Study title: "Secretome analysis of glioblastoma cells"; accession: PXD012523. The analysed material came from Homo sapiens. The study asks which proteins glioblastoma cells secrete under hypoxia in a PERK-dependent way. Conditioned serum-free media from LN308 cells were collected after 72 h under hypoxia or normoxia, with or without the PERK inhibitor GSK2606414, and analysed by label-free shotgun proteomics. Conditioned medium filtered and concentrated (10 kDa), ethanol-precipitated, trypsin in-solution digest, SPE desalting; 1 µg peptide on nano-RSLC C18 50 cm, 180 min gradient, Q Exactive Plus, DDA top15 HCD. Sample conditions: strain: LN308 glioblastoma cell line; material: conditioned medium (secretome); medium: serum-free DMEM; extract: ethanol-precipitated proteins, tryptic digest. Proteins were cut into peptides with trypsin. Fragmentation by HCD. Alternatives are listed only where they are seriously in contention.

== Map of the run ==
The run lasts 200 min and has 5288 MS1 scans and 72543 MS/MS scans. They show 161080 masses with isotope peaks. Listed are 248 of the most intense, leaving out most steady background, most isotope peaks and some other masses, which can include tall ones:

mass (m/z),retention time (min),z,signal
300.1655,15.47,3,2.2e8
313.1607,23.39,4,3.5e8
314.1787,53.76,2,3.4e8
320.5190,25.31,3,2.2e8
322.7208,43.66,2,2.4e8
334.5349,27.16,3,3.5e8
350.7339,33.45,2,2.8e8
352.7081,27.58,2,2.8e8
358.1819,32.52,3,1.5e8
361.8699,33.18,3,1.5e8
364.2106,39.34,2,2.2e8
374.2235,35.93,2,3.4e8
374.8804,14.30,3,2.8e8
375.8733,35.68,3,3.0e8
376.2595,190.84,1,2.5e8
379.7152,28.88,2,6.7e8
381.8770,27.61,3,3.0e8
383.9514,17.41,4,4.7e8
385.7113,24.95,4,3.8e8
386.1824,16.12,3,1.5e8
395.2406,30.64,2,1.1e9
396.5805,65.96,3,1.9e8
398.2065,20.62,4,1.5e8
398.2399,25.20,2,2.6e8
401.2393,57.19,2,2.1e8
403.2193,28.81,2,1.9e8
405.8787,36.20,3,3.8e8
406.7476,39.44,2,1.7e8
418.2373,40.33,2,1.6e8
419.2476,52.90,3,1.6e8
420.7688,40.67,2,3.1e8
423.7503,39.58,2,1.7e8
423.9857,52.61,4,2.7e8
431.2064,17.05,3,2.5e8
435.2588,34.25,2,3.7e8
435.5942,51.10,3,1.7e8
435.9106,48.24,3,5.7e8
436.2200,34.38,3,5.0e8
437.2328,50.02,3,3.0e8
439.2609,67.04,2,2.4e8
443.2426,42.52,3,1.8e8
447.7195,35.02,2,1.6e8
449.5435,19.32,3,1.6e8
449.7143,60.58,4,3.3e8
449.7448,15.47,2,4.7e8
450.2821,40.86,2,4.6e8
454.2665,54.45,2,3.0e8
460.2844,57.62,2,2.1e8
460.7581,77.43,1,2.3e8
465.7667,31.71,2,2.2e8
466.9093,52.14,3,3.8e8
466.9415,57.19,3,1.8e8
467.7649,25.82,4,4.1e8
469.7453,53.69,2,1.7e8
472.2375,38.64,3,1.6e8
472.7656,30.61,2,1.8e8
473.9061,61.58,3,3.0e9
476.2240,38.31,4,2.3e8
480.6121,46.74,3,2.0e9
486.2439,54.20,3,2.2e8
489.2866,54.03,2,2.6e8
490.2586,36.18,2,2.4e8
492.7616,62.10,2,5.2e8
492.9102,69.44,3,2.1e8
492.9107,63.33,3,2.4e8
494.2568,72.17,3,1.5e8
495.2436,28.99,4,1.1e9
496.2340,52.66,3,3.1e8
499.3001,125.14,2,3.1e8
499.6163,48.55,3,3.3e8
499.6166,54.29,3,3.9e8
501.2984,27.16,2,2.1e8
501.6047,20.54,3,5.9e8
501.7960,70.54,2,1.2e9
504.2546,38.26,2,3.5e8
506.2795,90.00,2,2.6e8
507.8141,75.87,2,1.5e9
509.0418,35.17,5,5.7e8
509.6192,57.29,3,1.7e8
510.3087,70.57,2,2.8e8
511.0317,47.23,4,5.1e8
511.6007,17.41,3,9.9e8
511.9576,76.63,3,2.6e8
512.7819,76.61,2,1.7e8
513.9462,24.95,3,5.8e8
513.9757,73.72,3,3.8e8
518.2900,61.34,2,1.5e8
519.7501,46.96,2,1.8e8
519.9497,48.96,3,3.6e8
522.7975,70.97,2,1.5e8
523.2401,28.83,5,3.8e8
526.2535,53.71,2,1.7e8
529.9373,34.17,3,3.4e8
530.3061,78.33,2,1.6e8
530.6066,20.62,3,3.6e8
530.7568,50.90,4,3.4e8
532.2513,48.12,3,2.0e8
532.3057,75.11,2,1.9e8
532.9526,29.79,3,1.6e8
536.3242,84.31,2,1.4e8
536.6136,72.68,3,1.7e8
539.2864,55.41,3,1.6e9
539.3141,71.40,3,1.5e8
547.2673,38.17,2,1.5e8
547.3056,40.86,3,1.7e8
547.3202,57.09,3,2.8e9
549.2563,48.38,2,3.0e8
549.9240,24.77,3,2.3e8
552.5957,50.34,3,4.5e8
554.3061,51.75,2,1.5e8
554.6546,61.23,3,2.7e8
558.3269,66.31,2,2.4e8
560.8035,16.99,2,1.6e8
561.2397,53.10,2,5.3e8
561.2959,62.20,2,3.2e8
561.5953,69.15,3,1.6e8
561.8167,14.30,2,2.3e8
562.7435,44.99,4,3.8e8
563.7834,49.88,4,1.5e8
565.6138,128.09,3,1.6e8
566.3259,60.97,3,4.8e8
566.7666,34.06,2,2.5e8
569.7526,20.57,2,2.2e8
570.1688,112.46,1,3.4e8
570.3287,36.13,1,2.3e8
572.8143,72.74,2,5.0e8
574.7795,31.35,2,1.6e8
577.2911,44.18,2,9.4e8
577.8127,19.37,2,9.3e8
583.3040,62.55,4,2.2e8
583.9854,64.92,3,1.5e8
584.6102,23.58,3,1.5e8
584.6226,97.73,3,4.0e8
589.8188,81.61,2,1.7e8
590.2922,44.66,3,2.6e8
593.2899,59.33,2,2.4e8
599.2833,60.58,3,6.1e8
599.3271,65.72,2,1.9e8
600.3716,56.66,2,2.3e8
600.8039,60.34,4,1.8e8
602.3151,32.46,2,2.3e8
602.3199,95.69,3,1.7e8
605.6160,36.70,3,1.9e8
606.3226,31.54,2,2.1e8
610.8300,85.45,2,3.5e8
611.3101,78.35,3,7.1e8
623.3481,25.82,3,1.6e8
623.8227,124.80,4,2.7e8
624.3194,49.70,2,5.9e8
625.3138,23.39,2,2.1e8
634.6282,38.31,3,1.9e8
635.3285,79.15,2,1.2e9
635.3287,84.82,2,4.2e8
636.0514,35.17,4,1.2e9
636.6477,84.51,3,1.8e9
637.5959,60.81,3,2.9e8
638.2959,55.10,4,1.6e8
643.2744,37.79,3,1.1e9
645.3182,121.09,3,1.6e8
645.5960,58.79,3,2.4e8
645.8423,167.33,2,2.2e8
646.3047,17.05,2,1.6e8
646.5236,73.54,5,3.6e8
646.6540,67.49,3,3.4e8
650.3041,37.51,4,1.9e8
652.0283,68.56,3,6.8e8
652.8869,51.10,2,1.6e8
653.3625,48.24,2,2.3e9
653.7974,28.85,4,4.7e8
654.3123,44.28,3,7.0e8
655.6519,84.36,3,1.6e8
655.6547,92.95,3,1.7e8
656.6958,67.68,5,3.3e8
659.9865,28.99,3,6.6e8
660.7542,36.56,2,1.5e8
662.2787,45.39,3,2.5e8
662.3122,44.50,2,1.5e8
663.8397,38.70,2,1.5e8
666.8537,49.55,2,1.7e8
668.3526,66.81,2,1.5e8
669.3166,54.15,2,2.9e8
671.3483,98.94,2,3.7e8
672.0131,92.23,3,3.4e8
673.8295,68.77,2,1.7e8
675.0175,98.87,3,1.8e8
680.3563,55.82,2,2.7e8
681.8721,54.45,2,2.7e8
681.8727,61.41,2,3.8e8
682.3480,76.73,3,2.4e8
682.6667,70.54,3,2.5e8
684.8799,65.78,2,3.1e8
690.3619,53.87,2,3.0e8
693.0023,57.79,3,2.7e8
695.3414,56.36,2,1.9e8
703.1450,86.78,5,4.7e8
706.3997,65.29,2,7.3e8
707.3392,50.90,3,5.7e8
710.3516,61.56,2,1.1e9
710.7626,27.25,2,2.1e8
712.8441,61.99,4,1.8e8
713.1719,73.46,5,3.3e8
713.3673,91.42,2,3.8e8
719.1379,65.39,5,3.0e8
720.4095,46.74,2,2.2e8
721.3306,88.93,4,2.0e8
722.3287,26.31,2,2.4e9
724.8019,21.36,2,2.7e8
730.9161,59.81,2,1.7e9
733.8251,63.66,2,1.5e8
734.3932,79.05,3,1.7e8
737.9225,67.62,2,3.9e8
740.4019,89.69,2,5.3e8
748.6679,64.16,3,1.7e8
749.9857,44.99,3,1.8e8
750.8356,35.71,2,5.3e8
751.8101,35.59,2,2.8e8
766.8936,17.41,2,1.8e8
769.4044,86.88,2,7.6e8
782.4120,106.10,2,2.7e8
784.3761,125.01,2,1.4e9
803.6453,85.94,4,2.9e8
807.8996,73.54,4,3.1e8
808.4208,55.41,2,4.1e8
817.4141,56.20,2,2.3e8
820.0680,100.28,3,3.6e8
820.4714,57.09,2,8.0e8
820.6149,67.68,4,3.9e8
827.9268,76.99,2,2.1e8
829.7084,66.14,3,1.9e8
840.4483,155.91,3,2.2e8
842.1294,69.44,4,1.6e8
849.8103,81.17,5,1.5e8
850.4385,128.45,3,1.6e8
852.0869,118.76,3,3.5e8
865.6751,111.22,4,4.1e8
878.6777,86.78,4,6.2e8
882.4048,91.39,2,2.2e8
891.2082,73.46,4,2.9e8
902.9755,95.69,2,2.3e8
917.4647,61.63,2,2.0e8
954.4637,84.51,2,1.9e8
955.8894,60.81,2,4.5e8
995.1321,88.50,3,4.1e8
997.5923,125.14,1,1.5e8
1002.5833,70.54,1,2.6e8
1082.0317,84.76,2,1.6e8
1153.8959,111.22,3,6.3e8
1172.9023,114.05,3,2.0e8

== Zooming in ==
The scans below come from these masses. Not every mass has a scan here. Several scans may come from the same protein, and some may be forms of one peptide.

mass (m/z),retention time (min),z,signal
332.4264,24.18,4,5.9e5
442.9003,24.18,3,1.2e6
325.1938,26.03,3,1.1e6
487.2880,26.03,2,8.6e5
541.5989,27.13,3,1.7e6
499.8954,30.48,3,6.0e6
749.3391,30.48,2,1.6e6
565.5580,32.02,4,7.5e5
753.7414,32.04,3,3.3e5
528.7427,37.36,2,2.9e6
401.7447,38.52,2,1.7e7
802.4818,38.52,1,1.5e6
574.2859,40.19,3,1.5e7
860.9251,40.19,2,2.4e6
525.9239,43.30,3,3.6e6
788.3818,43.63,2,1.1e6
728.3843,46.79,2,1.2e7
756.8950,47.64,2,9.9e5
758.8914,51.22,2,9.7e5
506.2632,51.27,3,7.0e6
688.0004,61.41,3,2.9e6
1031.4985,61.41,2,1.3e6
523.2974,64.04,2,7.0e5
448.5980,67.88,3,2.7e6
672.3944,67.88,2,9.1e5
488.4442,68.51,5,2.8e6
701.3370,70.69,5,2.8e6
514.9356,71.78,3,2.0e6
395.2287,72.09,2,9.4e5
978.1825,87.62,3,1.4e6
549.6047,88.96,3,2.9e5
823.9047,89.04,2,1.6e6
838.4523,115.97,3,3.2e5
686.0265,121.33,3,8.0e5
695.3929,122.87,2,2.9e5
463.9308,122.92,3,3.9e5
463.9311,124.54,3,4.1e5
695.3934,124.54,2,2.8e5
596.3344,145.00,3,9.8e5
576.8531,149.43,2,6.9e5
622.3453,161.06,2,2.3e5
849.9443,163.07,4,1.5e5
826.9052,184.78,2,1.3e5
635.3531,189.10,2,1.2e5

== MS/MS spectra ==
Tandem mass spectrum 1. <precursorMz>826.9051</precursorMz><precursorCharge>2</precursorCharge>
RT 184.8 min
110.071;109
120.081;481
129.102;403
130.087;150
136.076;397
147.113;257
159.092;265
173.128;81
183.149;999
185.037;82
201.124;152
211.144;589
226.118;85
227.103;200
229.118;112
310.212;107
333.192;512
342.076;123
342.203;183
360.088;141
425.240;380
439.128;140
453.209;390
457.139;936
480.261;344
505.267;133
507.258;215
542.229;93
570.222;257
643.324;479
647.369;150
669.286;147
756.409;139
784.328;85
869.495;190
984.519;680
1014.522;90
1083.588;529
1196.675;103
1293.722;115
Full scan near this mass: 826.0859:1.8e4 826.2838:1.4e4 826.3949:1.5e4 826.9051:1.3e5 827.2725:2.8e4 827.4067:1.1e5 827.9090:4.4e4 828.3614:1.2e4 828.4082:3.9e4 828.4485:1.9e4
Peptide: C[Pyro-carbamidomethyl]SEPLVDLIYFWK
Chance of being right: 70%
Runners-up: none found
Assigned peaks: {"imm F": 120.081, "y1-H2O": 129.102, "y1-NH3": 130.087, "imm Y": 136.076, "y1": 147.113, "imm W": 159.092, "internal PL-CO": 183.149, "internal DL-CO": 201.124, "internal PL": 211.144, "internal EP": 227.103, "internal DL": 229.118, "internal PLV": 310.212, "y2": 333.192, "b3-H2O": 342.076, "internal DLI": 342.203, "b3": 360.088, "internal PLVD": 425.240, "b4-H2O": 439.128, "b4": 457.139, "y3": 480.261, "internal DLIY": 505.267, "a5": 542.229, "b5": 570.222, "y4": 643.324, "y10++": 647.369, "b6": 669.286, "y5": 756.409, "b7": 784.328, "y6": 869.495, "y7": 984.519, "y8": 1083.588, "y9": 1196.675, "y10": 1293.722}

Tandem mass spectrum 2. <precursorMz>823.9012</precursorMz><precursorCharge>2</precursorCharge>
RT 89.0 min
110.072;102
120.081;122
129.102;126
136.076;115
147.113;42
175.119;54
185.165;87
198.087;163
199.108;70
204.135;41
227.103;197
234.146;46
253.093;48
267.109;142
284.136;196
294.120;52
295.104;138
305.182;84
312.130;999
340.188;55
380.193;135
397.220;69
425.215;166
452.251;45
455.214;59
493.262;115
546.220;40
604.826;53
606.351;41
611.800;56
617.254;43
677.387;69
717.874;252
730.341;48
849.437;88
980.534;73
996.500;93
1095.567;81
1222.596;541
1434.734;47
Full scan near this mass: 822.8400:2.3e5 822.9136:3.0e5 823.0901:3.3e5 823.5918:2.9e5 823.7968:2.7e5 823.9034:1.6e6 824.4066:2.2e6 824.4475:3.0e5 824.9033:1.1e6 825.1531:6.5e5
Peptide: [Delta:H(2)C(2)]-NGNLPEFGDAISTASK
Chance of being right: 85%
Runners-up: none found
Assigned peaks: {"imm F": 120.081, "y1-H2O": 129.102, "y1": 147.113, "b2": 198.087, "internal PE-CO": 199.108, "internal PE": 227.103, "y2": 234.146, "a3": 284.136, "b3-H2O": 294.120, "b3-NH3": 295.104, "y3": 305.182, "b3": 312.130, "internal LPE": 340.188, "a4": 397.220, "b4": 425.215, "y5": 493.262, "internal PEFGD": 546.220, "y6": 606.351, "y12++": 611.800, "internal PEFGDA": 617.254, "y7": 677.387, "y9": 849.437, "y10": 996.500, "y12": 1222.596}

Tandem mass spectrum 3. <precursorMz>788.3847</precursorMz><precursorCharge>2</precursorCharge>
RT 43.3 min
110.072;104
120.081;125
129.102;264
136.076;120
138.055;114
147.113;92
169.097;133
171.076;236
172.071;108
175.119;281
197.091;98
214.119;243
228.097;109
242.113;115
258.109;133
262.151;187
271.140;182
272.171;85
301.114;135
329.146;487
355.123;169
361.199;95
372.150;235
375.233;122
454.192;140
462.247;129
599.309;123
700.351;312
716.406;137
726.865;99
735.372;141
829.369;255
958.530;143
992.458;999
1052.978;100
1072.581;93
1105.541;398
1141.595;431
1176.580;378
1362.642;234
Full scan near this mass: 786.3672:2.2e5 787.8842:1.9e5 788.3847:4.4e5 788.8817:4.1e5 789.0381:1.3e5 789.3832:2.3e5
Peptide: VNGEAIYETHTWR
Chance of being right: 99%
Runners-up: none found
Assigned peaks: {"imm H": 110.072, "imm Y": 136.076, "internal NG": 172.071, "y1": 175.119, "b2-NH3": 197.091, "b2": 214.119, "internal GEA": 258.109, "b3": 271.140, "internal NGE": 301.114, "y2": 361.199, "internal NGEA": 372.150, "b5-NH3": 454.192, "y3": 462.247, "y4": 599.309, "y5": 700.351, "y7": 992.458, "y8": 1105.541, "y9": 1176.580, "y11": 1362.642}

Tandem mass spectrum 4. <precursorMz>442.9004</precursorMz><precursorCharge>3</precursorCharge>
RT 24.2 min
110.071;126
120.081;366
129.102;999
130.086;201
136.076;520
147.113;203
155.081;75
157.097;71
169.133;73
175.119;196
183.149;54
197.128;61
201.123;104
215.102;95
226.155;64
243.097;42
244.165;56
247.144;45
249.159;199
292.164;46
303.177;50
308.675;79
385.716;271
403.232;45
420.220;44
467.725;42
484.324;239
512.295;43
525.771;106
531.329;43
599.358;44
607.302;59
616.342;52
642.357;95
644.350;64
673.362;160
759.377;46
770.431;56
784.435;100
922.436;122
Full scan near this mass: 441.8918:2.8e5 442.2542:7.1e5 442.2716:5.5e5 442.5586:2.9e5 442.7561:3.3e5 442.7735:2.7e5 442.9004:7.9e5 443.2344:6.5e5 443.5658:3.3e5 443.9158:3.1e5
Peptide: LYKYDHNFVK
Chance of being right: 99%
Runners-up: none found
Assigned peaks: {"imm H": 110.071, "imm F": 120.081, "y1-H2O": 129.102, "y1-NH3": 130.086, "imm Y": 136.076, "y1": 147.113, "y3++": 197.128, "a2": 249.159, "b7++": 467.725, "y8++": 525.771, "y9++": 607.302, "y5": 644.350, "y6": 759.377, "y7": 922.436}

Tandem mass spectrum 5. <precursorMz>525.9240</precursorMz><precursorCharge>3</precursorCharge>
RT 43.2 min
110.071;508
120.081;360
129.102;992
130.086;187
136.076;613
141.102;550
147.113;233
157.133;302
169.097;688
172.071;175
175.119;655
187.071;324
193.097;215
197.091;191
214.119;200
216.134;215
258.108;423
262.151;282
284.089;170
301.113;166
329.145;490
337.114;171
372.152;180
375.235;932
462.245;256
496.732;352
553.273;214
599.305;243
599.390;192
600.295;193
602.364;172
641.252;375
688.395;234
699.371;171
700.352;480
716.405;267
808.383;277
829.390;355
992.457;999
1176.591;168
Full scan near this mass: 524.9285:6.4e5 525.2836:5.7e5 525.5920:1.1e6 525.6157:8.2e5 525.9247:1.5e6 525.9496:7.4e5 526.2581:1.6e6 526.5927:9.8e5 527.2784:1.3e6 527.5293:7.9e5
Same neutral mass as scan 3, in a different charge state and at about the same time. Recurring here: scan 3's b2, y1, y3, y4, y5 and y7.
Peptide: VNGEAIYETHTWR
Chance of being right: 99%
Runners-up: none found
Assigned peaks: {"imm H": 110.071, "imm Y": 136.076, "y1": 175.119, "b2-NH3": 197.091, "b2": 214.119, "internal GEA": 258.108, "internal NGE": 301.113, "internal NGEA": 372.152, "y3": 462.245, "y7++": 496.732, "y8++": 553.273, "y4": 599.305, "y5": 700.352, "y6": 829.390, "y7": 992.457}

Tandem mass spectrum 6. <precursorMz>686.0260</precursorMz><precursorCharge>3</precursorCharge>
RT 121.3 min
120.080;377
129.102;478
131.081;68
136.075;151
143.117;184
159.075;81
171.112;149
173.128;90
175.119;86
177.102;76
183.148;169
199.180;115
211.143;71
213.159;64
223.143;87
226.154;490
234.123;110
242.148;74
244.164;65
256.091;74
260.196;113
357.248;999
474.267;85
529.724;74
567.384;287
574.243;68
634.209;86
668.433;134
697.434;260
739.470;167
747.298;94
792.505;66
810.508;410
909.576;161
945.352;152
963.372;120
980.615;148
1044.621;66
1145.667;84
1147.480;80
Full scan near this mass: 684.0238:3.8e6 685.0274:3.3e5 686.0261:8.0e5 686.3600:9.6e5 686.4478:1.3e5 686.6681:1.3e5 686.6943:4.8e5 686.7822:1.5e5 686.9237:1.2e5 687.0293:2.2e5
Peptide: GTDEC[Carbamidomethyl]AIESIAVAATPIPKL
Chance of being right: 99%
Runners-up: none found
Assigned peaks: {"a2": 131.081, "internal AV-CO": 143.117, "b2": 159.075, "internal AV": 171.112, "internal PI-CO": 183.148, "internal PI": 211.143, "internal PK": 226.154, "internal AVA": 242.148, "b3-H2O": 256.091, "y2": 260.196, "y3": 357.248, "y5": 567.384, "b6": 634.209, "y6": 668.433, "y7": 739.470, "b7": 747.298, "y8-H2O": 792.505, "y8": 810.508, "y9": 909.576, "b9-H2O": 945.352, "b9": 963.372, "y10": 980.615, "b11": 1147.480}

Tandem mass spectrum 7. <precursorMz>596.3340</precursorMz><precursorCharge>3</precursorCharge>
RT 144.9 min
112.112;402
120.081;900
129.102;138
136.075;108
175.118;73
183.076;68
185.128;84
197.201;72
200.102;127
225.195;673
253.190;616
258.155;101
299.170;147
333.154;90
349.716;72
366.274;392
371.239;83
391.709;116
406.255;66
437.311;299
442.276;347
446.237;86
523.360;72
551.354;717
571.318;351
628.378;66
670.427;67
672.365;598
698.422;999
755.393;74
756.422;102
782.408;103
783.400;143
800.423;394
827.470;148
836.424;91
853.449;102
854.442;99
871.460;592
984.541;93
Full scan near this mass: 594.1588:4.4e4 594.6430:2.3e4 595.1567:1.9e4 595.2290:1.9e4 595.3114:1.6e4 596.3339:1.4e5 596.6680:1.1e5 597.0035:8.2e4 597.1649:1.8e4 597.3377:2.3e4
Peptide: no peptide assigned

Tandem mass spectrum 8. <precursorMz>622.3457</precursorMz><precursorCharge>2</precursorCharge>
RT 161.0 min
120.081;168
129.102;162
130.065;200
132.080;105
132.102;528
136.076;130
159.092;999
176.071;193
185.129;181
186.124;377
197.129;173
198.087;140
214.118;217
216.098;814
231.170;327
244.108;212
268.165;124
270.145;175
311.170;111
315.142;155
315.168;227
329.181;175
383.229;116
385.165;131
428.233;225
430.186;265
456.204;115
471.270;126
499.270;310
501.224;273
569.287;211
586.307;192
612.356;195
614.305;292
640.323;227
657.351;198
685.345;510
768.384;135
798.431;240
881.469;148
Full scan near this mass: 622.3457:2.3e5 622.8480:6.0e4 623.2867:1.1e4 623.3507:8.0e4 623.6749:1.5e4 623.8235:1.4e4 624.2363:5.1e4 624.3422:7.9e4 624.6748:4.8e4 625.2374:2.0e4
Peptide: WGWALALTNVI
Chance of being right: 99%
Runners-up: none found
Assigned peaks: {"y1": 132.102, "imm W": 159.092, "y2": 231.170, "b2": 244.108, "internal LTN-H2O": 311.170, "internal TNV": 315.168, "internal LTN": 329.181, "b3": 430.186, "b4": 501.224, "b5": 614.305, "a6": 657.351, "b6": 685.345, "b7": 798.431, "b8-H2O": 881.469}

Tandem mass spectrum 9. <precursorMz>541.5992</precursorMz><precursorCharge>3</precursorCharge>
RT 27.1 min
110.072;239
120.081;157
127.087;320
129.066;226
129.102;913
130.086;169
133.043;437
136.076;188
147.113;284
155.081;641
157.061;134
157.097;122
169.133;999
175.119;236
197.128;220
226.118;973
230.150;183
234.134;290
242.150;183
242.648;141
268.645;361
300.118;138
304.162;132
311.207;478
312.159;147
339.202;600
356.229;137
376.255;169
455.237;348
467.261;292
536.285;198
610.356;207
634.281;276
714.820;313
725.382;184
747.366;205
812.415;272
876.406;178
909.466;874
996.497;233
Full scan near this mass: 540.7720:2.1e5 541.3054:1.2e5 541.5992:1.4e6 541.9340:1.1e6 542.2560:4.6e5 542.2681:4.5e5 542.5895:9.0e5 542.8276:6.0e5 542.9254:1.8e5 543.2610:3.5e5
Peptide: [Delta:H(2)C(2)]-AGALQC[Carbamidomethyl]SPSDAYTKK
Chance of being right: 90%
Runners-up: none found
Assigned peaks: {"a2": 127.087, "internal GA": 129.066, "y1-H2O": 129.102, "y1-NH3": 130.086, "imm C(cam)": 133.043, "imm Y": 136.076, "y1": 147.113, "b2": 155.081, "b3": 226.118, "internal TK": 230.150, "internal LQ": 242.150, "internal PSD": 300.118, "a4": 311.207, "b4": 339.202, "y3": 376.255, "y8++": 455.237, "b5": 467.261, "y5": 610.356, "y11-NH3++": 634.281, "y6": 725.382, "y7": 812.415, "y8": 909.466, "y9": 996.497}

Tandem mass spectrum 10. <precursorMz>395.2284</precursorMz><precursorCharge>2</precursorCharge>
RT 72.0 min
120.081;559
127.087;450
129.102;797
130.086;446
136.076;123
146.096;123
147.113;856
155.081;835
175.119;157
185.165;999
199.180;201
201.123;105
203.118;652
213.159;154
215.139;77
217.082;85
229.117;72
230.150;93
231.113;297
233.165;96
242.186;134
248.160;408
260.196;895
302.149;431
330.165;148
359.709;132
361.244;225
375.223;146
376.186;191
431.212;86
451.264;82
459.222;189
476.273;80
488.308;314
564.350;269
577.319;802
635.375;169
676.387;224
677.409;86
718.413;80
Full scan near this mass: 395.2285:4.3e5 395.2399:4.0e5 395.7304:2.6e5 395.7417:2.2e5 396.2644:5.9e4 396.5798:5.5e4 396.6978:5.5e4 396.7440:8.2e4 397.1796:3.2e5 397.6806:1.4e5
Peptide: unassigned

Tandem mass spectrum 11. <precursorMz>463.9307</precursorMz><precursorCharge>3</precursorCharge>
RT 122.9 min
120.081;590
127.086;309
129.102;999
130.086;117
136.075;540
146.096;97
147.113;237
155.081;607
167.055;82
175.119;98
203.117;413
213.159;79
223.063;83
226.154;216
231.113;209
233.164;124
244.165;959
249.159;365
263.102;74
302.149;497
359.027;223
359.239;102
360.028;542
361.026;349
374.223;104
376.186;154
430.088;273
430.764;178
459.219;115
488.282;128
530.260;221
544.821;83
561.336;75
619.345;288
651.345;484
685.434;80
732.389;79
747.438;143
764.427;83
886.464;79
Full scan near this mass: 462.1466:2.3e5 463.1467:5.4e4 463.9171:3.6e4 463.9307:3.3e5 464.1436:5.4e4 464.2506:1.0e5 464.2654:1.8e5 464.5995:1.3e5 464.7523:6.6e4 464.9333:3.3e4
Peptide: [Delta:H(2)C(2)]-AGFLDLKDFLPK
Chance of being right: 90%
Runners-up: none found
Assigned peaks: {"imm F": 120.081, "a2": 127.086, "y1-H2O": 129.102, "y1-NH3": 130.086, "y1": 147.113, "b2": 155.081, "y2-H2O": 226.154, "y2": 244.165, "internal DF": 263.102, "b3": 302.149, "y6++": 374.223, "internal FLD": 376.186, "y7++": 430.764, "y8++": 488.282, "b5": 530.260, "y9++": 544.821, "y5": 619.345, "y6": 747.438, "b8": 886.464}

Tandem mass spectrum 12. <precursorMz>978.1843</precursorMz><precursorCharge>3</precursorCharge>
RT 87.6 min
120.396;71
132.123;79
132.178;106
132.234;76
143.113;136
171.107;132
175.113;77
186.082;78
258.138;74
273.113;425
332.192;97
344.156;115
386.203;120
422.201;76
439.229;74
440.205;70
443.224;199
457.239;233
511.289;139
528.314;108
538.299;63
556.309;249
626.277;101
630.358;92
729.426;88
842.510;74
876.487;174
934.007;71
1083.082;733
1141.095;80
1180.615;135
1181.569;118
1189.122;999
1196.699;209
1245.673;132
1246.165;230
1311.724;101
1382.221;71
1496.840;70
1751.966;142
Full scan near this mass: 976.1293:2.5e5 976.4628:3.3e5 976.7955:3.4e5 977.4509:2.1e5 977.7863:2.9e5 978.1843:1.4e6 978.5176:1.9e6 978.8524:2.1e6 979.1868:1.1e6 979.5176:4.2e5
Peptide: AVSGQLPDPTTNPSAGKDGPSLLVVEQVR
Chance of being right: 90%
Runners-up: none found
Assigned peaks: {"internal SGQL": 386.203, "b5": 443.224, "a6": 528.314, "b6-H2O": 538.299, "b6": 556.309, "internal PDPTTN": 626.277, "y5": 630.358, "y6": 729.426, "y7": 842.510, "y17++": 876.487, "y21++": 1083.082, "y23-NH3++": 1180.615, "y23++": 1189.122, "y11": 1196.699, "y24++": 1245.673, "y24++ M+1": 1246.165, "y12": 1311.724, "y14": 1496.840, "y17": 1751.966}

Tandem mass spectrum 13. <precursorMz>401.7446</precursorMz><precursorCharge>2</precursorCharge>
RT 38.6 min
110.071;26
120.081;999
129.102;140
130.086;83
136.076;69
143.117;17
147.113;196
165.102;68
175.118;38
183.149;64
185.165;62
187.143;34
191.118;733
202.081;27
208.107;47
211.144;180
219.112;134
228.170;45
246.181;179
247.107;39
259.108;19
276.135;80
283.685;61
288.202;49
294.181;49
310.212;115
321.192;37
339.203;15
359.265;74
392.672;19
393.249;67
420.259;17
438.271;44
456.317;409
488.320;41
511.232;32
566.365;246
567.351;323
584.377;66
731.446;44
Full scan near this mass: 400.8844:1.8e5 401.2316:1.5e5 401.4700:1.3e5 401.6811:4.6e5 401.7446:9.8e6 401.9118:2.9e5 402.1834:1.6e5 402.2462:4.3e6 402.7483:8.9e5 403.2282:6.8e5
Peptide: AFQPLVK
Chance of being right: 99%
Runners-up: none found
Assigned peaks: {"imm F": 120.081, "y1-H2O": 129.102, "y1-NH3": 130.086, "y1": 147.113, "internal PL-CO": 183.149, "a2": 191.118, "internal PL": 211.144, "b2": 219.112, "y2-H2O": 228.170, "y2": 246.181, "internal FQ": 276.135, "internal PLV": 310.212, "internal QPL": 339.203, "y3": 359.265, "internal QPLV": 438.271, "y4": 456.317, "y5-NH3": 567.351, "y5": 584.377, "y6": 731.446}

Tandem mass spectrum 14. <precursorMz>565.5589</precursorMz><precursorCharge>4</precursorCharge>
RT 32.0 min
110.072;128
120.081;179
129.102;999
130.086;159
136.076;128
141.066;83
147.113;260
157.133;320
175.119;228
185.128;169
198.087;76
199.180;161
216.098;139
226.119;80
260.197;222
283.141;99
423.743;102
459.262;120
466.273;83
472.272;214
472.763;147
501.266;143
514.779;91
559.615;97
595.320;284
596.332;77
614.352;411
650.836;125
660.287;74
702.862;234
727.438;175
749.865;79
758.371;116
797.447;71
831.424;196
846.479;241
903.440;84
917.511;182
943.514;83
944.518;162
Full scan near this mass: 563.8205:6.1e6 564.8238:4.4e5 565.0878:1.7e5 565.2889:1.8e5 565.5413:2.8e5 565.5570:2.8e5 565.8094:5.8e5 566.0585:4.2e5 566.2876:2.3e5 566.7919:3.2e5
Peptide: KTAAELLQSQGSQAGGSQTLKR
Chance of being right: 90%
Runners-up: none found
Assigned peaks: {"y1": 175.119, "y8++": 423.743, "y9++": 459.262, "b5": 501.266, "y10-NH3++": 514.779, "y12++": 595.320, "b6": 614.352, "y13-NH3++": 650.836, "y14++": 702.862, "b7": 727.438, "y8": 846.479, "y9": 917.511}

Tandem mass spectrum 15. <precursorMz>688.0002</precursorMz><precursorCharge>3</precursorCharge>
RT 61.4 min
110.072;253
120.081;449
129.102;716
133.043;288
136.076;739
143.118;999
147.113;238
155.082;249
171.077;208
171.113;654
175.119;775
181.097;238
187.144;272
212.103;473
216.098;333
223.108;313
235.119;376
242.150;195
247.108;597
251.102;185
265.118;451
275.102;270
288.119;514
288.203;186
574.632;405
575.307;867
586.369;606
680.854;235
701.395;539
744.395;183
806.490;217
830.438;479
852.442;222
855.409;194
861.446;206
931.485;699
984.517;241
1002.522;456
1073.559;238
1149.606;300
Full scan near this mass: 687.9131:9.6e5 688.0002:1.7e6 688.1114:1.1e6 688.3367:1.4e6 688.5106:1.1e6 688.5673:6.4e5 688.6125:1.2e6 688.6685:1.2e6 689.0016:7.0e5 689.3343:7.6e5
Peptide: AVEGC[Carbamidomethyl]VSASQAATEDGQLLR
Chance of being right: 90%
Runners-up: none found
Assigned peaks: {"imm C(cam)": 133.043, "a2": 143.118, "b2": 171.113, "y1": 175.119, "y2": 288.203, "y5": 586.369, "y6": 701.395, "y7": 830.438, "y8": 931.485, "y9-H2O": 984.517, "y9": 1002.522, "y10": 1073.559}

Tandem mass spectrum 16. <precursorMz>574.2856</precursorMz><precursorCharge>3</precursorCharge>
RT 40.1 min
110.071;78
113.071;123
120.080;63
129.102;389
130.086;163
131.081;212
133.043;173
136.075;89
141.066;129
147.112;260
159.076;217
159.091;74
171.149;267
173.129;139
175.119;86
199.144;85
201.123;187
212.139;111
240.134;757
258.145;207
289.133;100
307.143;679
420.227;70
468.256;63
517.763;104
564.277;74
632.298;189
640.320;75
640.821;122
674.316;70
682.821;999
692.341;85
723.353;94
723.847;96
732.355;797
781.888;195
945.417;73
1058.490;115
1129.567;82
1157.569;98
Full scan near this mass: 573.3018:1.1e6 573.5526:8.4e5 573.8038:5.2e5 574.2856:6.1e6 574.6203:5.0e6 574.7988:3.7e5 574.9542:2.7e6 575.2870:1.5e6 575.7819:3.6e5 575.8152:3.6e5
Peptide: GTVVTNDRWGAGSIC[Carbamidomethyl]K
Chance of being right: 99%
Runners-up: none found
Assigned peaks: {"y1-H2O": 129.102, "y1-NH3": 130.086, "a2": 131.081, "imm C(cam)": 133.043, "b2-H2O": 141.066, "y1": 147.112, "b2": 159.076, "imm W": 159.091, "internal VV-CO": 171.149, "internal TV-CO": 173.129, "internal VV": 199.144, "internal TV": 201.123, "b3-H2O": 240.134, "b3": 258.145, "y2-H2O": 289.133, "y2": 307.143, "y3": 420.227, "y9++": 517.763, "y5": 564.277, "y11++": 632.298, "y12++": 682.821, "y7": 692.341, "y13-H2O++": 723.353, "y13-NH3++": 723.847, "y13++": 732.355, "y14++": 781.888, "a11": 1129.567, "b11": 1157.569}

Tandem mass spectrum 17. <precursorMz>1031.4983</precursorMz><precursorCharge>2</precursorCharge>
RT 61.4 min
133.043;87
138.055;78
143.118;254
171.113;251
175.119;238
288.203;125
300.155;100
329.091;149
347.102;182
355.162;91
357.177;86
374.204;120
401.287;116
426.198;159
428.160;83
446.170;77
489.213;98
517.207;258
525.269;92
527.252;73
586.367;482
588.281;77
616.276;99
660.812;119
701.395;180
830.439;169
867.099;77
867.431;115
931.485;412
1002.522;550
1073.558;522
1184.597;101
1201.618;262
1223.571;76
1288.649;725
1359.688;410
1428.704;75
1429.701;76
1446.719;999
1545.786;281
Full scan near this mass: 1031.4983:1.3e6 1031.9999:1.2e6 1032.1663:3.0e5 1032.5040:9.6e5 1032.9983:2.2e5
The same neutral mass as scan 15, in a different charge state and at about the same time. The peaks in common include that scan's y1, y2, y5, y6, y7, y8, y9 and y10.
Peptide: AVEGC[Carbamidomethyl]VSASQAATEDGQLLR
Chance of being right: 99%
Runners-up: none found
Assigned peaks: {"imm C(cam)": 133.043, "a2": 143.118, "b2": 171.113, "y1": 175.119, "y2": 288.203, "b3": 300.155, "internal EGC[Carbamidomethyl]-H2O": 329.091, "internal EGC[Carbamidomethyl]": 347.102, "b4": 357.177, "y3": 401.287, "internal VEGC[Carbamidomethyl]": 446.170, "a5": 489.213, "b5": 517.207, "y5": 586.367, "a6": 588.281, "b6": 616.276, "y6": 701.395, "y7": 830.439, "y8": 931.485, "y9": 1002.522, "y10": 1073.558, "y11-NH3": 1184.597, "y11": 1201.618, "y12": 1288.649, "y13": 1359.688, "y14-H2O": 1428.704, "y14-NH3": 1429.701, "y14": 1446.719, "y15": 1545.786}

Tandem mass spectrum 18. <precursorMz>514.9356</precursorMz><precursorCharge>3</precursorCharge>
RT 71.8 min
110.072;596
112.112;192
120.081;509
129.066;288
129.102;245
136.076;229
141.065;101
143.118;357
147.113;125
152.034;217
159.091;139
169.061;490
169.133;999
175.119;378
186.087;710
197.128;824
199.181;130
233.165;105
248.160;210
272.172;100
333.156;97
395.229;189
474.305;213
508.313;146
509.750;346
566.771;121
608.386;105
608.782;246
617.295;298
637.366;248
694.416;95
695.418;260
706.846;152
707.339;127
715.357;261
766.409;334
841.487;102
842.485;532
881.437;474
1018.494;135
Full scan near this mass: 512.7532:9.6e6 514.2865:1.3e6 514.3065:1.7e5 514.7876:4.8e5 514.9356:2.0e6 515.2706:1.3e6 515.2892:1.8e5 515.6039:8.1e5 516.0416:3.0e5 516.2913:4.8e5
Peptide: [Delta:H(2)C(2)]-IGITNHDEYSLVR
Chance of being right: 55%
Runners-up: none found
Assigned peaks: {"imm H": 110.072, "a1": 112.112, "imm Y": 136.076, "a2": 169.133, "y1": 175.119, "b2": 197.128, "y4": 474.305, "y8++": 509.750, "y9++": 566.771, "y10-NH3++": 608.782, "y10++": 617.295, "y5": 637.366, "y6": 766.409, "y7": 881.437, "y8": 1018.494}

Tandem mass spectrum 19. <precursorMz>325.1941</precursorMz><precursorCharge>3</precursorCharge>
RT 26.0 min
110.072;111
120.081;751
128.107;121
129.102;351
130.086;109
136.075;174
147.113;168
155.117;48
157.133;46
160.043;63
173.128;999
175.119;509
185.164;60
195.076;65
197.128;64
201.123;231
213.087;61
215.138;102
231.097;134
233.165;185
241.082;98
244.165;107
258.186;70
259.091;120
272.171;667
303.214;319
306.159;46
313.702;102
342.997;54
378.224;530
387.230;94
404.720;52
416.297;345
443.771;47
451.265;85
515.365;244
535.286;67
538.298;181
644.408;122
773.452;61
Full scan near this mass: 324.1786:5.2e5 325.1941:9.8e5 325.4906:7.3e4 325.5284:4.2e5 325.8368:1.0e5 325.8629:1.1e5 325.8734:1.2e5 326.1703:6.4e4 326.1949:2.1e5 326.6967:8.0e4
Peptide: SIEEVIKR
Chance of being right: 99%
Runners-up: none found
Assigned peaks: {"a2": 173.128, "y1": 175.119, "b2": 201.123, "internal EE-CO": 231.097, "internal EE-H2O": 241.082, "y4++": 258.186, "internal EE": 259.091, "y2": 303.214, "y5-H2O++": 313.702, "y6-H2O++": 378.224, "y6++": 387.230, "y3": 416.297, "y7++": 443.771, "y4": 515.365, "y5": 644.408, "y6": 773.452}

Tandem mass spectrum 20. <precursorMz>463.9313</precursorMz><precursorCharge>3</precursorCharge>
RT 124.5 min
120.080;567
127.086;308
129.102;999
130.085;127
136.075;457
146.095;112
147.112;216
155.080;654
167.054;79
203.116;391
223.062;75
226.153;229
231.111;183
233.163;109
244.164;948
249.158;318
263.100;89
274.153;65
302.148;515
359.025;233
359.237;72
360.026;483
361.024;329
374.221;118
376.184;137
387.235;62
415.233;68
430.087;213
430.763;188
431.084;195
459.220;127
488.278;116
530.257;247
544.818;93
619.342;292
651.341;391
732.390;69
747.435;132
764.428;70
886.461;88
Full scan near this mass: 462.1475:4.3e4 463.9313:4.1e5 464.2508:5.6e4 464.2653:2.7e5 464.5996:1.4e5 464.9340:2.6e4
Same precursor as scan 11, but 2 min later. Shared peaks include scan 11's y1, y2, y5, y6, y6++, y7++, y8++ and y9++.
Peptide: [Delta:H(2)C(2)]-AGFLDLKDFLPK
Chance of being right: 90%
Runners-up: none found
Assigned peaks: {"imm F": 120.080, "a2": 127.086, "y1-H2O": 129.102, "y1-NH3": 130.085, "y1": 147.112, "b2": 155.080, "y2-H2O": 226.153, "y2": 244.164, "internal DF": 263.100, "a3": 274.153, "b3": 302.148, "y6++": 374.221, "internal FLD": 376.184, "a4": 387.235, "b4": 415.233, "y7++": 430.763, "y8++": 488.278, "b5": 530.257, "y9++": 544.818, "y5": 619.342, "y6": 747.435, "b8": 886.461}

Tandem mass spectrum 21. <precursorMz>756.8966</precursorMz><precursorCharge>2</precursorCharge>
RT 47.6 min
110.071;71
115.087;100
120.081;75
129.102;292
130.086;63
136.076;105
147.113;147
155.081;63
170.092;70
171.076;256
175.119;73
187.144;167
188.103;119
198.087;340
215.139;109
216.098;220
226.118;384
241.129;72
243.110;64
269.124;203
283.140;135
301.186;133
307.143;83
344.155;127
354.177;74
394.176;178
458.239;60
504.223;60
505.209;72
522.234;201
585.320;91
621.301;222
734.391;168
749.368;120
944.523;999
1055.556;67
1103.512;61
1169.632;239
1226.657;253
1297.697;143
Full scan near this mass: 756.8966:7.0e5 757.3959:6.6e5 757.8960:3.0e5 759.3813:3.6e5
Peptide: [Carbamidomethyl]-ASAGPQPLLVQSC[Carbamidomethyl]K
Chance of being right: 65%
Runners-up: none found
Assigned peaks: {"y1-H2O": 129.102, "y1-NH3": 130.086, "y1": 147.113, "internal GP": 155.081, "a2": 188.103, "b2-H2O": 198.087, "b2": 216.098, "internal PQ": 226.118, "b3-H2O": 269.124, "internal GPQ": 283.140, "y2": 307.143, "b4": 344.155, "internal AGPQ": 354.177, "y3": 394.176, "y4-H2O": 504.223, "y4-NH3": 505.209, "y4": 522.234, "y10++": 585.320, "y5": 621.301, "y6": 734.391, "y8": 944.523, "y9-NH3": 1055.556, "y10": 1169.632, "y11": 1226.657, "y12": 1297.697}

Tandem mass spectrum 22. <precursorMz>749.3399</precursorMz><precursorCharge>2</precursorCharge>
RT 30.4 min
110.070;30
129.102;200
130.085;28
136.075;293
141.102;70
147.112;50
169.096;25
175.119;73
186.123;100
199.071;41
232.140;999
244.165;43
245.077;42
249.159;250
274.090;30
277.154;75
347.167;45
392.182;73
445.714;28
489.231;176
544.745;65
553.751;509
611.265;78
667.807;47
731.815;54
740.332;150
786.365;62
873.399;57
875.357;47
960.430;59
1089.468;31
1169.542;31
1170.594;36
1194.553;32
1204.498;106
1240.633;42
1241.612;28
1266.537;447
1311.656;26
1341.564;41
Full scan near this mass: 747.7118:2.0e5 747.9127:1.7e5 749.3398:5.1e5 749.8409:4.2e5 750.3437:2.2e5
Peptide: YLDESSGGWRDGR
Chance of being right: 99%
Runners-up: none found
Assigned peaks: {"imm Y": 136.075, "y1": 175.119, "y2": 232.140, "internal DE": 245.077, "a2": 249.159, "b2": 277.154, "y3": 347.167, "b3": 392.182, "y8++": 445.714, "y9++": 489.231, "y10-H2O++": 544.745, "y10++": 553.751, "y11++": 611.265, "y12++": 667.807, "prec-H2O++": 740.332, "y7-NH3": 786.365, "y8-NH3": 873.399, "y9-NH3": 960.430, "y10-NH3": 1089.468, "y11-NH3": 1204.498, "b11": 1266.537}

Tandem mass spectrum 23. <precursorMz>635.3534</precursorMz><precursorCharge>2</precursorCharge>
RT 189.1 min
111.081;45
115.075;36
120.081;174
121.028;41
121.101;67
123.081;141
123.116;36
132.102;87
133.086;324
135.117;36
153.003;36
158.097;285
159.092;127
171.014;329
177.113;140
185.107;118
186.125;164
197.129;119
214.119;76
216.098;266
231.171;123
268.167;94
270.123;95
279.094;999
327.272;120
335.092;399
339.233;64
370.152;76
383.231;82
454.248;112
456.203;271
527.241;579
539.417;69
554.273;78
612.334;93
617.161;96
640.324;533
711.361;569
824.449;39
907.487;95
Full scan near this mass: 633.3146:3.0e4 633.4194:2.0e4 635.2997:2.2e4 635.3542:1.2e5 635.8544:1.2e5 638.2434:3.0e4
Against scan 8, this peptide measures about 26.02 Da heavier. Recurring here: that scan's y1 and y2. Moved by the same mass: scan 8's b2 to 270.123, b3 to 456.203, b4 to 527.241, b5 to 640.324, b6 to 711.361.
Peptide: [Delta:H(2)C(2)]-WGWALALTNVI
Chance of being right: 90%
Runners-up: none found
Assigned peaks: {"y1": 132.102, "imm W": 159.092, "a1": 185.107, "y2": 231.171, "b2": 270.123, "b3": 456.203, "b4": 527.241, "b5": 640.324, "b6": 711.361, "b7": 824.449, "b8-H2O": 907.487}

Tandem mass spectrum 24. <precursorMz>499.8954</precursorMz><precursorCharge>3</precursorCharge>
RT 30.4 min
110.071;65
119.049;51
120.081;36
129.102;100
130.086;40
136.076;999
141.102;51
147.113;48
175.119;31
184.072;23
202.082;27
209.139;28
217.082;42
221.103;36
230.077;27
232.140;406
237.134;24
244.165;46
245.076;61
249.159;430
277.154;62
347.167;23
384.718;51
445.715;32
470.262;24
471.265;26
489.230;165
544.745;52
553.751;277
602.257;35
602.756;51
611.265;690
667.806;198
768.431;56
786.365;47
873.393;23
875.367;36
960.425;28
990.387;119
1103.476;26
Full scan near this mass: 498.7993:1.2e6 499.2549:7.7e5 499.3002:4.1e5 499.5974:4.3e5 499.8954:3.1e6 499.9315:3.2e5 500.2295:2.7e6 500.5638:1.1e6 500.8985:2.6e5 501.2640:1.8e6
Same neutral mass as scan 22, in a different charge state and at about the same time. Shared peaks include that scan's y1, y2, y3, y8++, y9++, y10++, y11++ and y12++.
Peptide: YLDESSGGWRDGR
Chance of being right: 99%
Runners-up: none found
Assigned peaks: {"imm Y": 136.076, "y1": 175.119, "internal SGG-H2O": 184.072, "internal SGG": 202.082, "internal ES": 217.082, "y2": 232.140, "internal DE": 245.076, "a2": 249.159, "b2": 277.154, "y3": 347.167, "y8++": 445.715, "y9++": 489.230, "y10-H2O++": 544.745, "y10++": 553.751, "y11-H2O++": 602.257, "y11-NH3++": 602.756, "y11++": 611.265, "y12++": 667.806, "y7-NH3": 786.365, "y8-NH3": 873.393, "y9-NH3": 960.425}

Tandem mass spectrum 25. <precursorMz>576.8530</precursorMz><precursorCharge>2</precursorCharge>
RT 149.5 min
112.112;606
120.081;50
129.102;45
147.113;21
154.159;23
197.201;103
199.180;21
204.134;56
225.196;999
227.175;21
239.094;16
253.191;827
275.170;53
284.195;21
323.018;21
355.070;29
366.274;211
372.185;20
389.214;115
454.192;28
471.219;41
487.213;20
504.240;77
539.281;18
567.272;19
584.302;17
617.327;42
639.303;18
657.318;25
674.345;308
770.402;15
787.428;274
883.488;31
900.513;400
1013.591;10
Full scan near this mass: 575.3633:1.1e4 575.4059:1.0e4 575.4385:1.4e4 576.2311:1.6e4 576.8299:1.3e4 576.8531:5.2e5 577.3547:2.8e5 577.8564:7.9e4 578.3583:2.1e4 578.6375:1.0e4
Peptide: [Delta:H(2)C(2)]-ILLLGLDNAGK
Chance of being right: 45%
Runners-up: [Delta:H(2)C(2)]-ILILGLDNAGK (prob. 45%)
Assigned peaks under the best match: {"a1": 112.112, "y1-H2O": 129.102, "y1": 147.113, "internal LL-CO": 199.180, "y2": 204.134, "a2": 225.196, "internal LL": 227.175, "b2": 253.191, "y3": 275.170, "internal LLG": 284.195, "b3": 366.274, "y4-NH3": 372.185, "y4": 389.214, "y5-NH3": 487.213, "y5": 504.240, "y6": 617.327, "y7-NH3": 657.318, "y7": 674.345, "y8-NH3": 770.402, "y8": 787.428, "y9-NH3": 883.488, "y9": 900.513, "y10": 1013.591}

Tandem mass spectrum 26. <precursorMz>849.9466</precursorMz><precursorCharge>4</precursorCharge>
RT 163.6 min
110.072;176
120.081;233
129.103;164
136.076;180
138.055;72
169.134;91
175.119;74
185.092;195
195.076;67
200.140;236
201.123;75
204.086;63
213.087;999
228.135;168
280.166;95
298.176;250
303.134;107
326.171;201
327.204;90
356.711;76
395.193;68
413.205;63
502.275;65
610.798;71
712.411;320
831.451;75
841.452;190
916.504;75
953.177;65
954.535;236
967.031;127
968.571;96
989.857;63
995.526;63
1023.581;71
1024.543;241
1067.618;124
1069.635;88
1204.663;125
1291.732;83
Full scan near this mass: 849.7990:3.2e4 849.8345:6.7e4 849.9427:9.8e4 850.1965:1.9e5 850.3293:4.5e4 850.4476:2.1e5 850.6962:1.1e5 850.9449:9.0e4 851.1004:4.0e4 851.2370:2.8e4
Peptide: [Delta:H(2)C(2)]-EGISQEALHTQMLTAVQEISHLIEPLANAAR
Chance of being right: 90%
Runners-up: none found
Assigned peaks: {"imm H": 110.072, "y1": 175.119, "a2": 185.092, "b2-H2O": 195.076, "internal VQ-CO": 200.140, "internal IS": 201.123, "b2": 213.087, "internal VQ": 228.135, "a3": 298.176, "b3": 326.171, "y7++": 356.711, "b4-H2O": 395.193, "b4": 413.205, "y5": 502.275, "b11++": 610.798, "y7": 712.411, "y15++": 831.451, "y8": 841.452, "y17++": 916.504, "y9": 954.535, "y18++": 967.031, "y27+++": 995.526, "y19++": 1023.581, "y28+++": 1024.543, "y10": 1067.618, "y11": 1204.663, "y12": 1291.732}

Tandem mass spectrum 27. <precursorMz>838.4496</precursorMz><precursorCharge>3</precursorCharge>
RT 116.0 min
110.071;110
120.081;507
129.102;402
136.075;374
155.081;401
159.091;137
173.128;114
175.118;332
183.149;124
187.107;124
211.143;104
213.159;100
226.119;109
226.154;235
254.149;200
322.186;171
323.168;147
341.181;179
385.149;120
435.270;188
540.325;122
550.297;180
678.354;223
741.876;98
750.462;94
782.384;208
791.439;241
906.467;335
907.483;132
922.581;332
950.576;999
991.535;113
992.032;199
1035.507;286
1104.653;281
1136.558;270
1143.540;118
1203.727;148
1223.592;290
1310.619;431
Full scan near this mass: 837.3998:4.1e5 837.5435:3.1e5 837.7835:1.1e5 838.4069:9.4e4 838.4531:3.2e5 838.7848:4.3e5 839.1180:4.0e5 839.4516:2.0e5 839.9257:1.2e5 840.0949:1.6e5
Peptide: AAQLRPISLPGVSSTEDLQDLFR
Chance of being right: 99%
Runners-up: none found
Assigned peaks: {"imm F": 120.081, "internal PG": 155.081, "y1": 175.118, "internal PI-CO": 183.149, "internal VS": 187.107, "internal PI": 211.143, "internal PGV": 254.149, "y2": 322.186, "internal PGVS": 341.181, "y3": 435.270, "b5": 540.325, "y4": 550.297, "y5": 678.354, "b7": 750.462, "y14++": 782.384, "y6": 791.439, "y7": 906.467, "a9": 922.581, "b9": 950.576, "y8": 1035.507, "b11": 1104.653, "y9": 1136.558, "b12": 1203.727, "y10": 1223.592, "y11": 1310.619}

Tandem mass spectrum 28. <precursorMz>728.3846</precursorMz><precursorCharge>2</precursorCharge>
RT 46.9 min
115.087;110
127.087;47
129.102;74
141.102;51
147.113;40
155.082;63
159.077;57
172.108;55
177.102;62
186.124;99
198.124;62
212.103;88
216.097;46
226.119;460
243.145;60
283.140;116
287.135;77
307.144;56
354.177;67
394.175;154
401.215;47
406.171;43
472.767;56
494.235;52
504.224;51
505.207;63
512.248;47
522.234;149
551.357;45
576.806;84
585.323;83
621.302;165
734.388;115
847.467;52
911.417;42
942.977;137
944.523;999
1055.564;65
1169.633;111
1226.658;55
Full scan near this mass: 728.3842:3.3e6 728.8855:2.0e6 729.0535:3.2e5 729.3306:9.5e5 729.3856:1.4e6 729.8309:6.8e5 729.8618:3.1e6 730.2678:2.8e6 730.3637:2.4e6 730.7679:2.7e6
Peptide: ASAGPQPLLVQSC[Carbamidomethyl]K
Chance of being right: 99%
Runners-up: none found
Assigned peaks: {"internal GP-CO": 127.087, "y1-H2O": 129.102, "y1": 147.113, "internal GP": 155.082, "b2": 159.077, "internal PQ-CO": 198.124, "b3-H2O": 212.103, "internal QS": 216.097, "internal PQ": 226.119, "internal GPQ": 283.140, "b4": 287.135, "y2": 307.144, "internal AGPQ": 354.177, "y3": 394.175, "y8++": 472.767, "b6-H2O": 494.235, "y4-H2O": 504.224, "y4-NH3": 505.207, "b6": 512.248, "y4": 522.234, "internal PLLVQ": 551.357, "y10-NH3++": 576.806, "y10++": 585.323, "y5": 621.302, "y6": 734.388, "y7": 847.467, "y8": 944.523, "y9-NH3": 1055.564, "y10": 1169.633, "y11": 1226.658}

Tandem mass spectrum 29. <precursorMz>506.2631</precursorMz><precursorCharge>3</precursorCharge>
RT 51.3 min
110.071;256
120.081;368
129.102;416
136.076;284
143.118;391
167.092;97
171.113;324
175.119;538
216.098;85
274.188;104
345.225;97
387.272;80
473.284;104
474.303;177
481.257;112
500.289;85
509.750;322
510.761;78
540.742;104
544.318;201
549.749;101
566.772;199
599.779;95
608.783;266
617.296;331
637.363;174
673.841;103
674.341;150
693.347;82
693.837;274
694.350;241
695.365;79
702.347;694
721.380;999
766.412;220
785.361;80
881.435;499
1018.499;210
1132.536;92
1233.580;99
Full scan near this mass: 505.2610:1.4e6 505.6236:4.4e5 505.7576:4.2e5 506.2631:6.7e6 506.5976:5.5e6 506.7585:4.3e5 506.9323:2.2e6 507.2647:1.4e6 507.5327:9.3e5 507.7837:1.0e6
Peptide: IGITNHDEYSLVR
Chance of being right: 99%
Runners-up: none found
Assigned peaks: {"imm H": 110.071, "imm Y": 136.076, "a2": 143.118, "b2": 171.113, "y1": 175.119, "internal TN": 216.098, "y2": 274.188, "y3": 387.272, "y4": 474.303, "y8++": 509.750, "y9++": 566.772, "y10-NH3++": 608.783, "y10++": 617.296, "y5": 637.363, "y11++": 673.841, "y11++ M+1": 674.341, "y12-H2O++": 693.347, "y12-NH3++": 693.837, "y12++": 702.347, "y6": 766.412, "y7": 881.435, "y8": 1018.499, "y9": 1132.536, "y10": 1233.580}

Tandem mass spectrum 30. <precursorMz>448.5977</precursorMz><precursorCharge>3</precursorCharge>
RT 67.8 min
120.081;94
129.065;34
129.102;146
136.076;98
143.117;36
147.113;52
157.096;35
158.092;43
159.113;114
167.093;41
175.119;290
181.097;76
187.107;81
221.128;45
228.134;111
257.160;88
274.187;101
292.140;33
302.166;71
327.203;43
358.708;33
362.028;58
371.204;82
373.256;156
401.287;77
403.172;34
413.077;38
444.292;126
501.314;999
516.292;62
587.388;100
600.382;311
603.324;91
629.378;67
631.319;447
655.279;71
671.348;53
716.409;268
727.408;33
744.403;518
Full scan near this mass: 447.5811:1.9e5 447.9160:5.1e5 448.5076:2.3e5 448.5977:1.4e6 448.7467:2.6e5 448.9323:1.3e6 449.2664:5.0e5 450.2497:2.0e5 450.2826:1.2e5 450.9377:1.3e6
Peptide: DVRPYIVGAVVR
Chance of being right: 99%
Runners-up: none found
Assigned peaks: {"internal GA": 129.065, "internal VG-CO": 129.102, "imm Y": 136.076, "internal VG": 157.096, "y1-NH3": 158.092, "y1": 175.119, "a2": 187.107, "internal VGA": 228.134, "y2-NH3": 257.160, "y2": 274.187, "internal VGAV": 327.203, "b3": 371.204, "y3": 373.256, "y4": 444.292, "y5": 501.314, "internal VRPY": 516.292, "y6": 600.382, "a5": 603.324, "b5": 631.319, "a6": 716.409, "b6": 744.403}

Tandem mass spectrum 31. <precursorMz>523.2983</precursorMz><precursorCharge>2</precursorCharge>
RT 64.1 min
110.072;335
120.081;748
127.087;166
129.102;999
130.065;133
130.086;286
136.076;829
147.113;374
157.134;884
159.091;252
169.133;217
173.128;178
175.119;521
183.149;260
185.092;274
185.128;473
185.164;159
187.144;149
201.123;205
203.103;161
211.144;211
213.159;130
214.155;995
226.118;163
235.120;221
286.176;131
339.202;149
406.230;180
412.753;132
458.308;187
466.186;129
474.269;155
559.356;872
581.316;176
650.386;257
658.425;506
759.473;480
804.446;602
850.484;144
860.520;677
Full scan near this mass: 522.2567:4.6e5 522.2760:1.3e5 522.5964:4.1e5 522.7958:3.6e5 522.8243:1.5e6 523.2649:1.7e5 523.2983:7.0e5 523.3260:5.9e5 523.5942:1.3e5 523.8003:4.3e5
Peptide: [Carbamidomethyl]-ALGDLISATK
Chance of being right: 35%
Runners-up: none found
Assigned peaks: {"y1-H2O": 129.102, "y1-NH3": 130.086, "y1": 147.113, "a2": 214.155, "y4": 406.230, "y8": 804.446}

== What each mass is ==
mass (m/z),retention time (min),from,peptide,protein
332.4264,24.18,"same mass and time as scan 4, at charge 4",LYKYDHNFVK,CTSC
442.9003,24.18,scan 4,LYKYDHNFVK,CTSC
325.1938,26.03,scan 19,SIEEVIKR,ALDH1A3
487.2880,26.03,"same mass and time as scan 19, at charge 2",SIEEVIKR,ALDH1A3
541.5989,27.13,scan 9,[Delta:H(2)C(2)]-AGALQC[Carbamidomethyl]SPSDAYTKK,TLN1
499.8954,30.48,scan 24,YLDESSGGWRDGR,DNASE2
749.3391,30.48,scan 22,YLDESSGGWRDGR,DNASE2
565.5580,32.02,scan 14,KTAAELLQSQGSQAGGSQTLKR,SEPTIN6
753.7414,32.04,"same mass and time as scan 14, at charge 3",KTAAELLQSQGSQAGGSQTLKR,SEPTIN6
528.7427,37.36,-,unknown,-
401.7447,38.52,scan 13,AFQPLVK,DNASE2
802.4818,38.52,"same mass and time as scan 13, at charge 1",AFQPLVK,DNASE2
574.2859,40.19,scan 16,GTVVTNDRWGAGSIC[Carbamidomethyl]K,FUCA2
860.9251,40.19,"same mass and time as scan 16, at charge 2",GTVVTNDRWGAGSIC[Carbamidomethyl]K,FUCA2
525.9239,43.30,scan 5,VNGEAIYETHTWR,FUCA2
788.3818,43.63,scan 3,VNGEAIYETHTWR,FUCA2
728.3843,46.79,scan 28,ASAGPQPLLVQSC[Carbamidomethyl]K,TLN1
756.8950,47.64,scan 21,[Carbamidomethyl]-ASAGPQPLLVQSC[Carbamidomethyl]K (uncertain),"TLN1, if the peptide is right"
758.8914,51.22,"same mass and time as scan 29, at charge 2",IGITNHDEYSLVR,TLN1
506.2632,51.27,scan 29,IGITNHDEYSLVR,TLN1
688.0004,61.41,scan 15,AVEGC[Carbamidomethyl]VSASQAATEDGQLLR,TLN1
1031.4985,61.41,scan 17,AVEGC[Carbamidomethyl]VSASQAATEDGQLLR,TLN1
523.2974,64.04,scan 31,[Carbamidomethyl]-ALGDLISATK (only a guess),"TLN1, if the peptide is right"
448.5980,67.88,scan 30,DVRPYIVGAVVR,LRRC47
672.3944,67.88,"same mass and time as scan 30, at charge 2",DVRPYIVGAVVR,LRRC47
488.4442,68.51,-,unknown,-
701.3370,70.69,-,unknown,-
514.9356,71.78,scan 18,[Delta:H(2)C(2)]-IGITNHDEYSLVR (uncertain),"TLN1, if the peptide is right"
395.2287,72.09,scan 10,unknown,-
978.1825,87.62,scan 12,AVSGQLPDPTTNPSAGKDGPSLLVVEQVR,LRRC47
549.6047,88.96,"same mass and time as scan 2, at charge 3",[Delta:H(2)C(2)]-NGNLPEFGDAISTASK,TLN1
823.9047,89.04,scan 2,[Delta:H(2)C(2)]-NGNLPEFGDAISTASK,TLN1
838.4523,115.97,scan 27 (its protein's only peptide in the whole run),AAQLRPISLPGVSSTEDLQDLFR,EFCAB14 (rests on one peptide)
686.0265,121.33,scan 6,GTDEC[Carbamidomethyl]AIESIAVAATPIPKL,CTSC
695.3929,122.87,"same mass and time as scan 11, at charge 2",[Delta:H(2)C(2)]-AGFLDLKDFLPK,TLN1
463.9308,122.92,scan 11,[Delta:H(2)C(2)]-AGFLDLKDFLPK,TLN1
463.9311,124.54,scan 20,[Delta:H(2)C(2)]-AGFLDLKDFLPK,TLN1
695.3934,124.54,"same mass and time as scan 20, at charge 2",[Delta:H(2)C(2)]-AGFLDLKDFLPK,TLN1
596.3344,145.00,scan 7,unknown,-
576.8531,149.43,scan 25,[Delta:H(2)C(2)]-ILLLGLDNAGK (I or L uncertain),ARL3 (or a close relative)
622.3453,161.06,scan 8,WGWALALTNVI,FUCA2
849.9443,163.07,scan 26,[Delta:H(2)C(2)]-EGISQEALHTQMLTAVQEISHLIEPLANAAR,TLN1
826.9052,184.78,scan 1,C[Pyro-carbamidomethyl]SEPLVDLIYFWK (uncertain),"LMCD1, if the peptide is right"
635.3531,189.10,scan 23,[Delta:H(2)C(2)]-WGWALALTNVI,FUCA2

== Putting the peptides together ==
- Scans 2, 9, 11, 15, 17, 20, 26, 28 and 29: 7 peptides of Talin-1 (TLN1, Q9Y490). These scans cover residues 119-131, 257-268, 746-765, 944-957, 1416-1431, 1691-1721 and 1934-1948 of its 2541 residues. Scans 18, 21 and 31 may belong here too.
- Scans 3, 5, 8, 16 and 23: 3 peptides of Plasma alpha-L-fucosidase (FUCA2, Q9BTY2). These scans cover residues 255-270, 362-374 and 457-467 of its 467 residues.
- Scans 4 and 6: 2 peptides of Dipeptidyl peptidase 1 (CTSC, P53634). These scans cover residues 167-176 and 444-463 of its 463 residues.
- Scans 12 and 30: 2 peptides of Leucine-rich repeat-containing protein 47 (LRRC47, Q8N1G4). These scans cover residues 331-342 and 526-554 of its 583 residues.
- Scans 13, 22 and 24: 2 peptides of Deoxyribonuclease-2-alpha (DNASE2, O00115). These scans cover residues 53-65 and 336-342 of its 360 residues.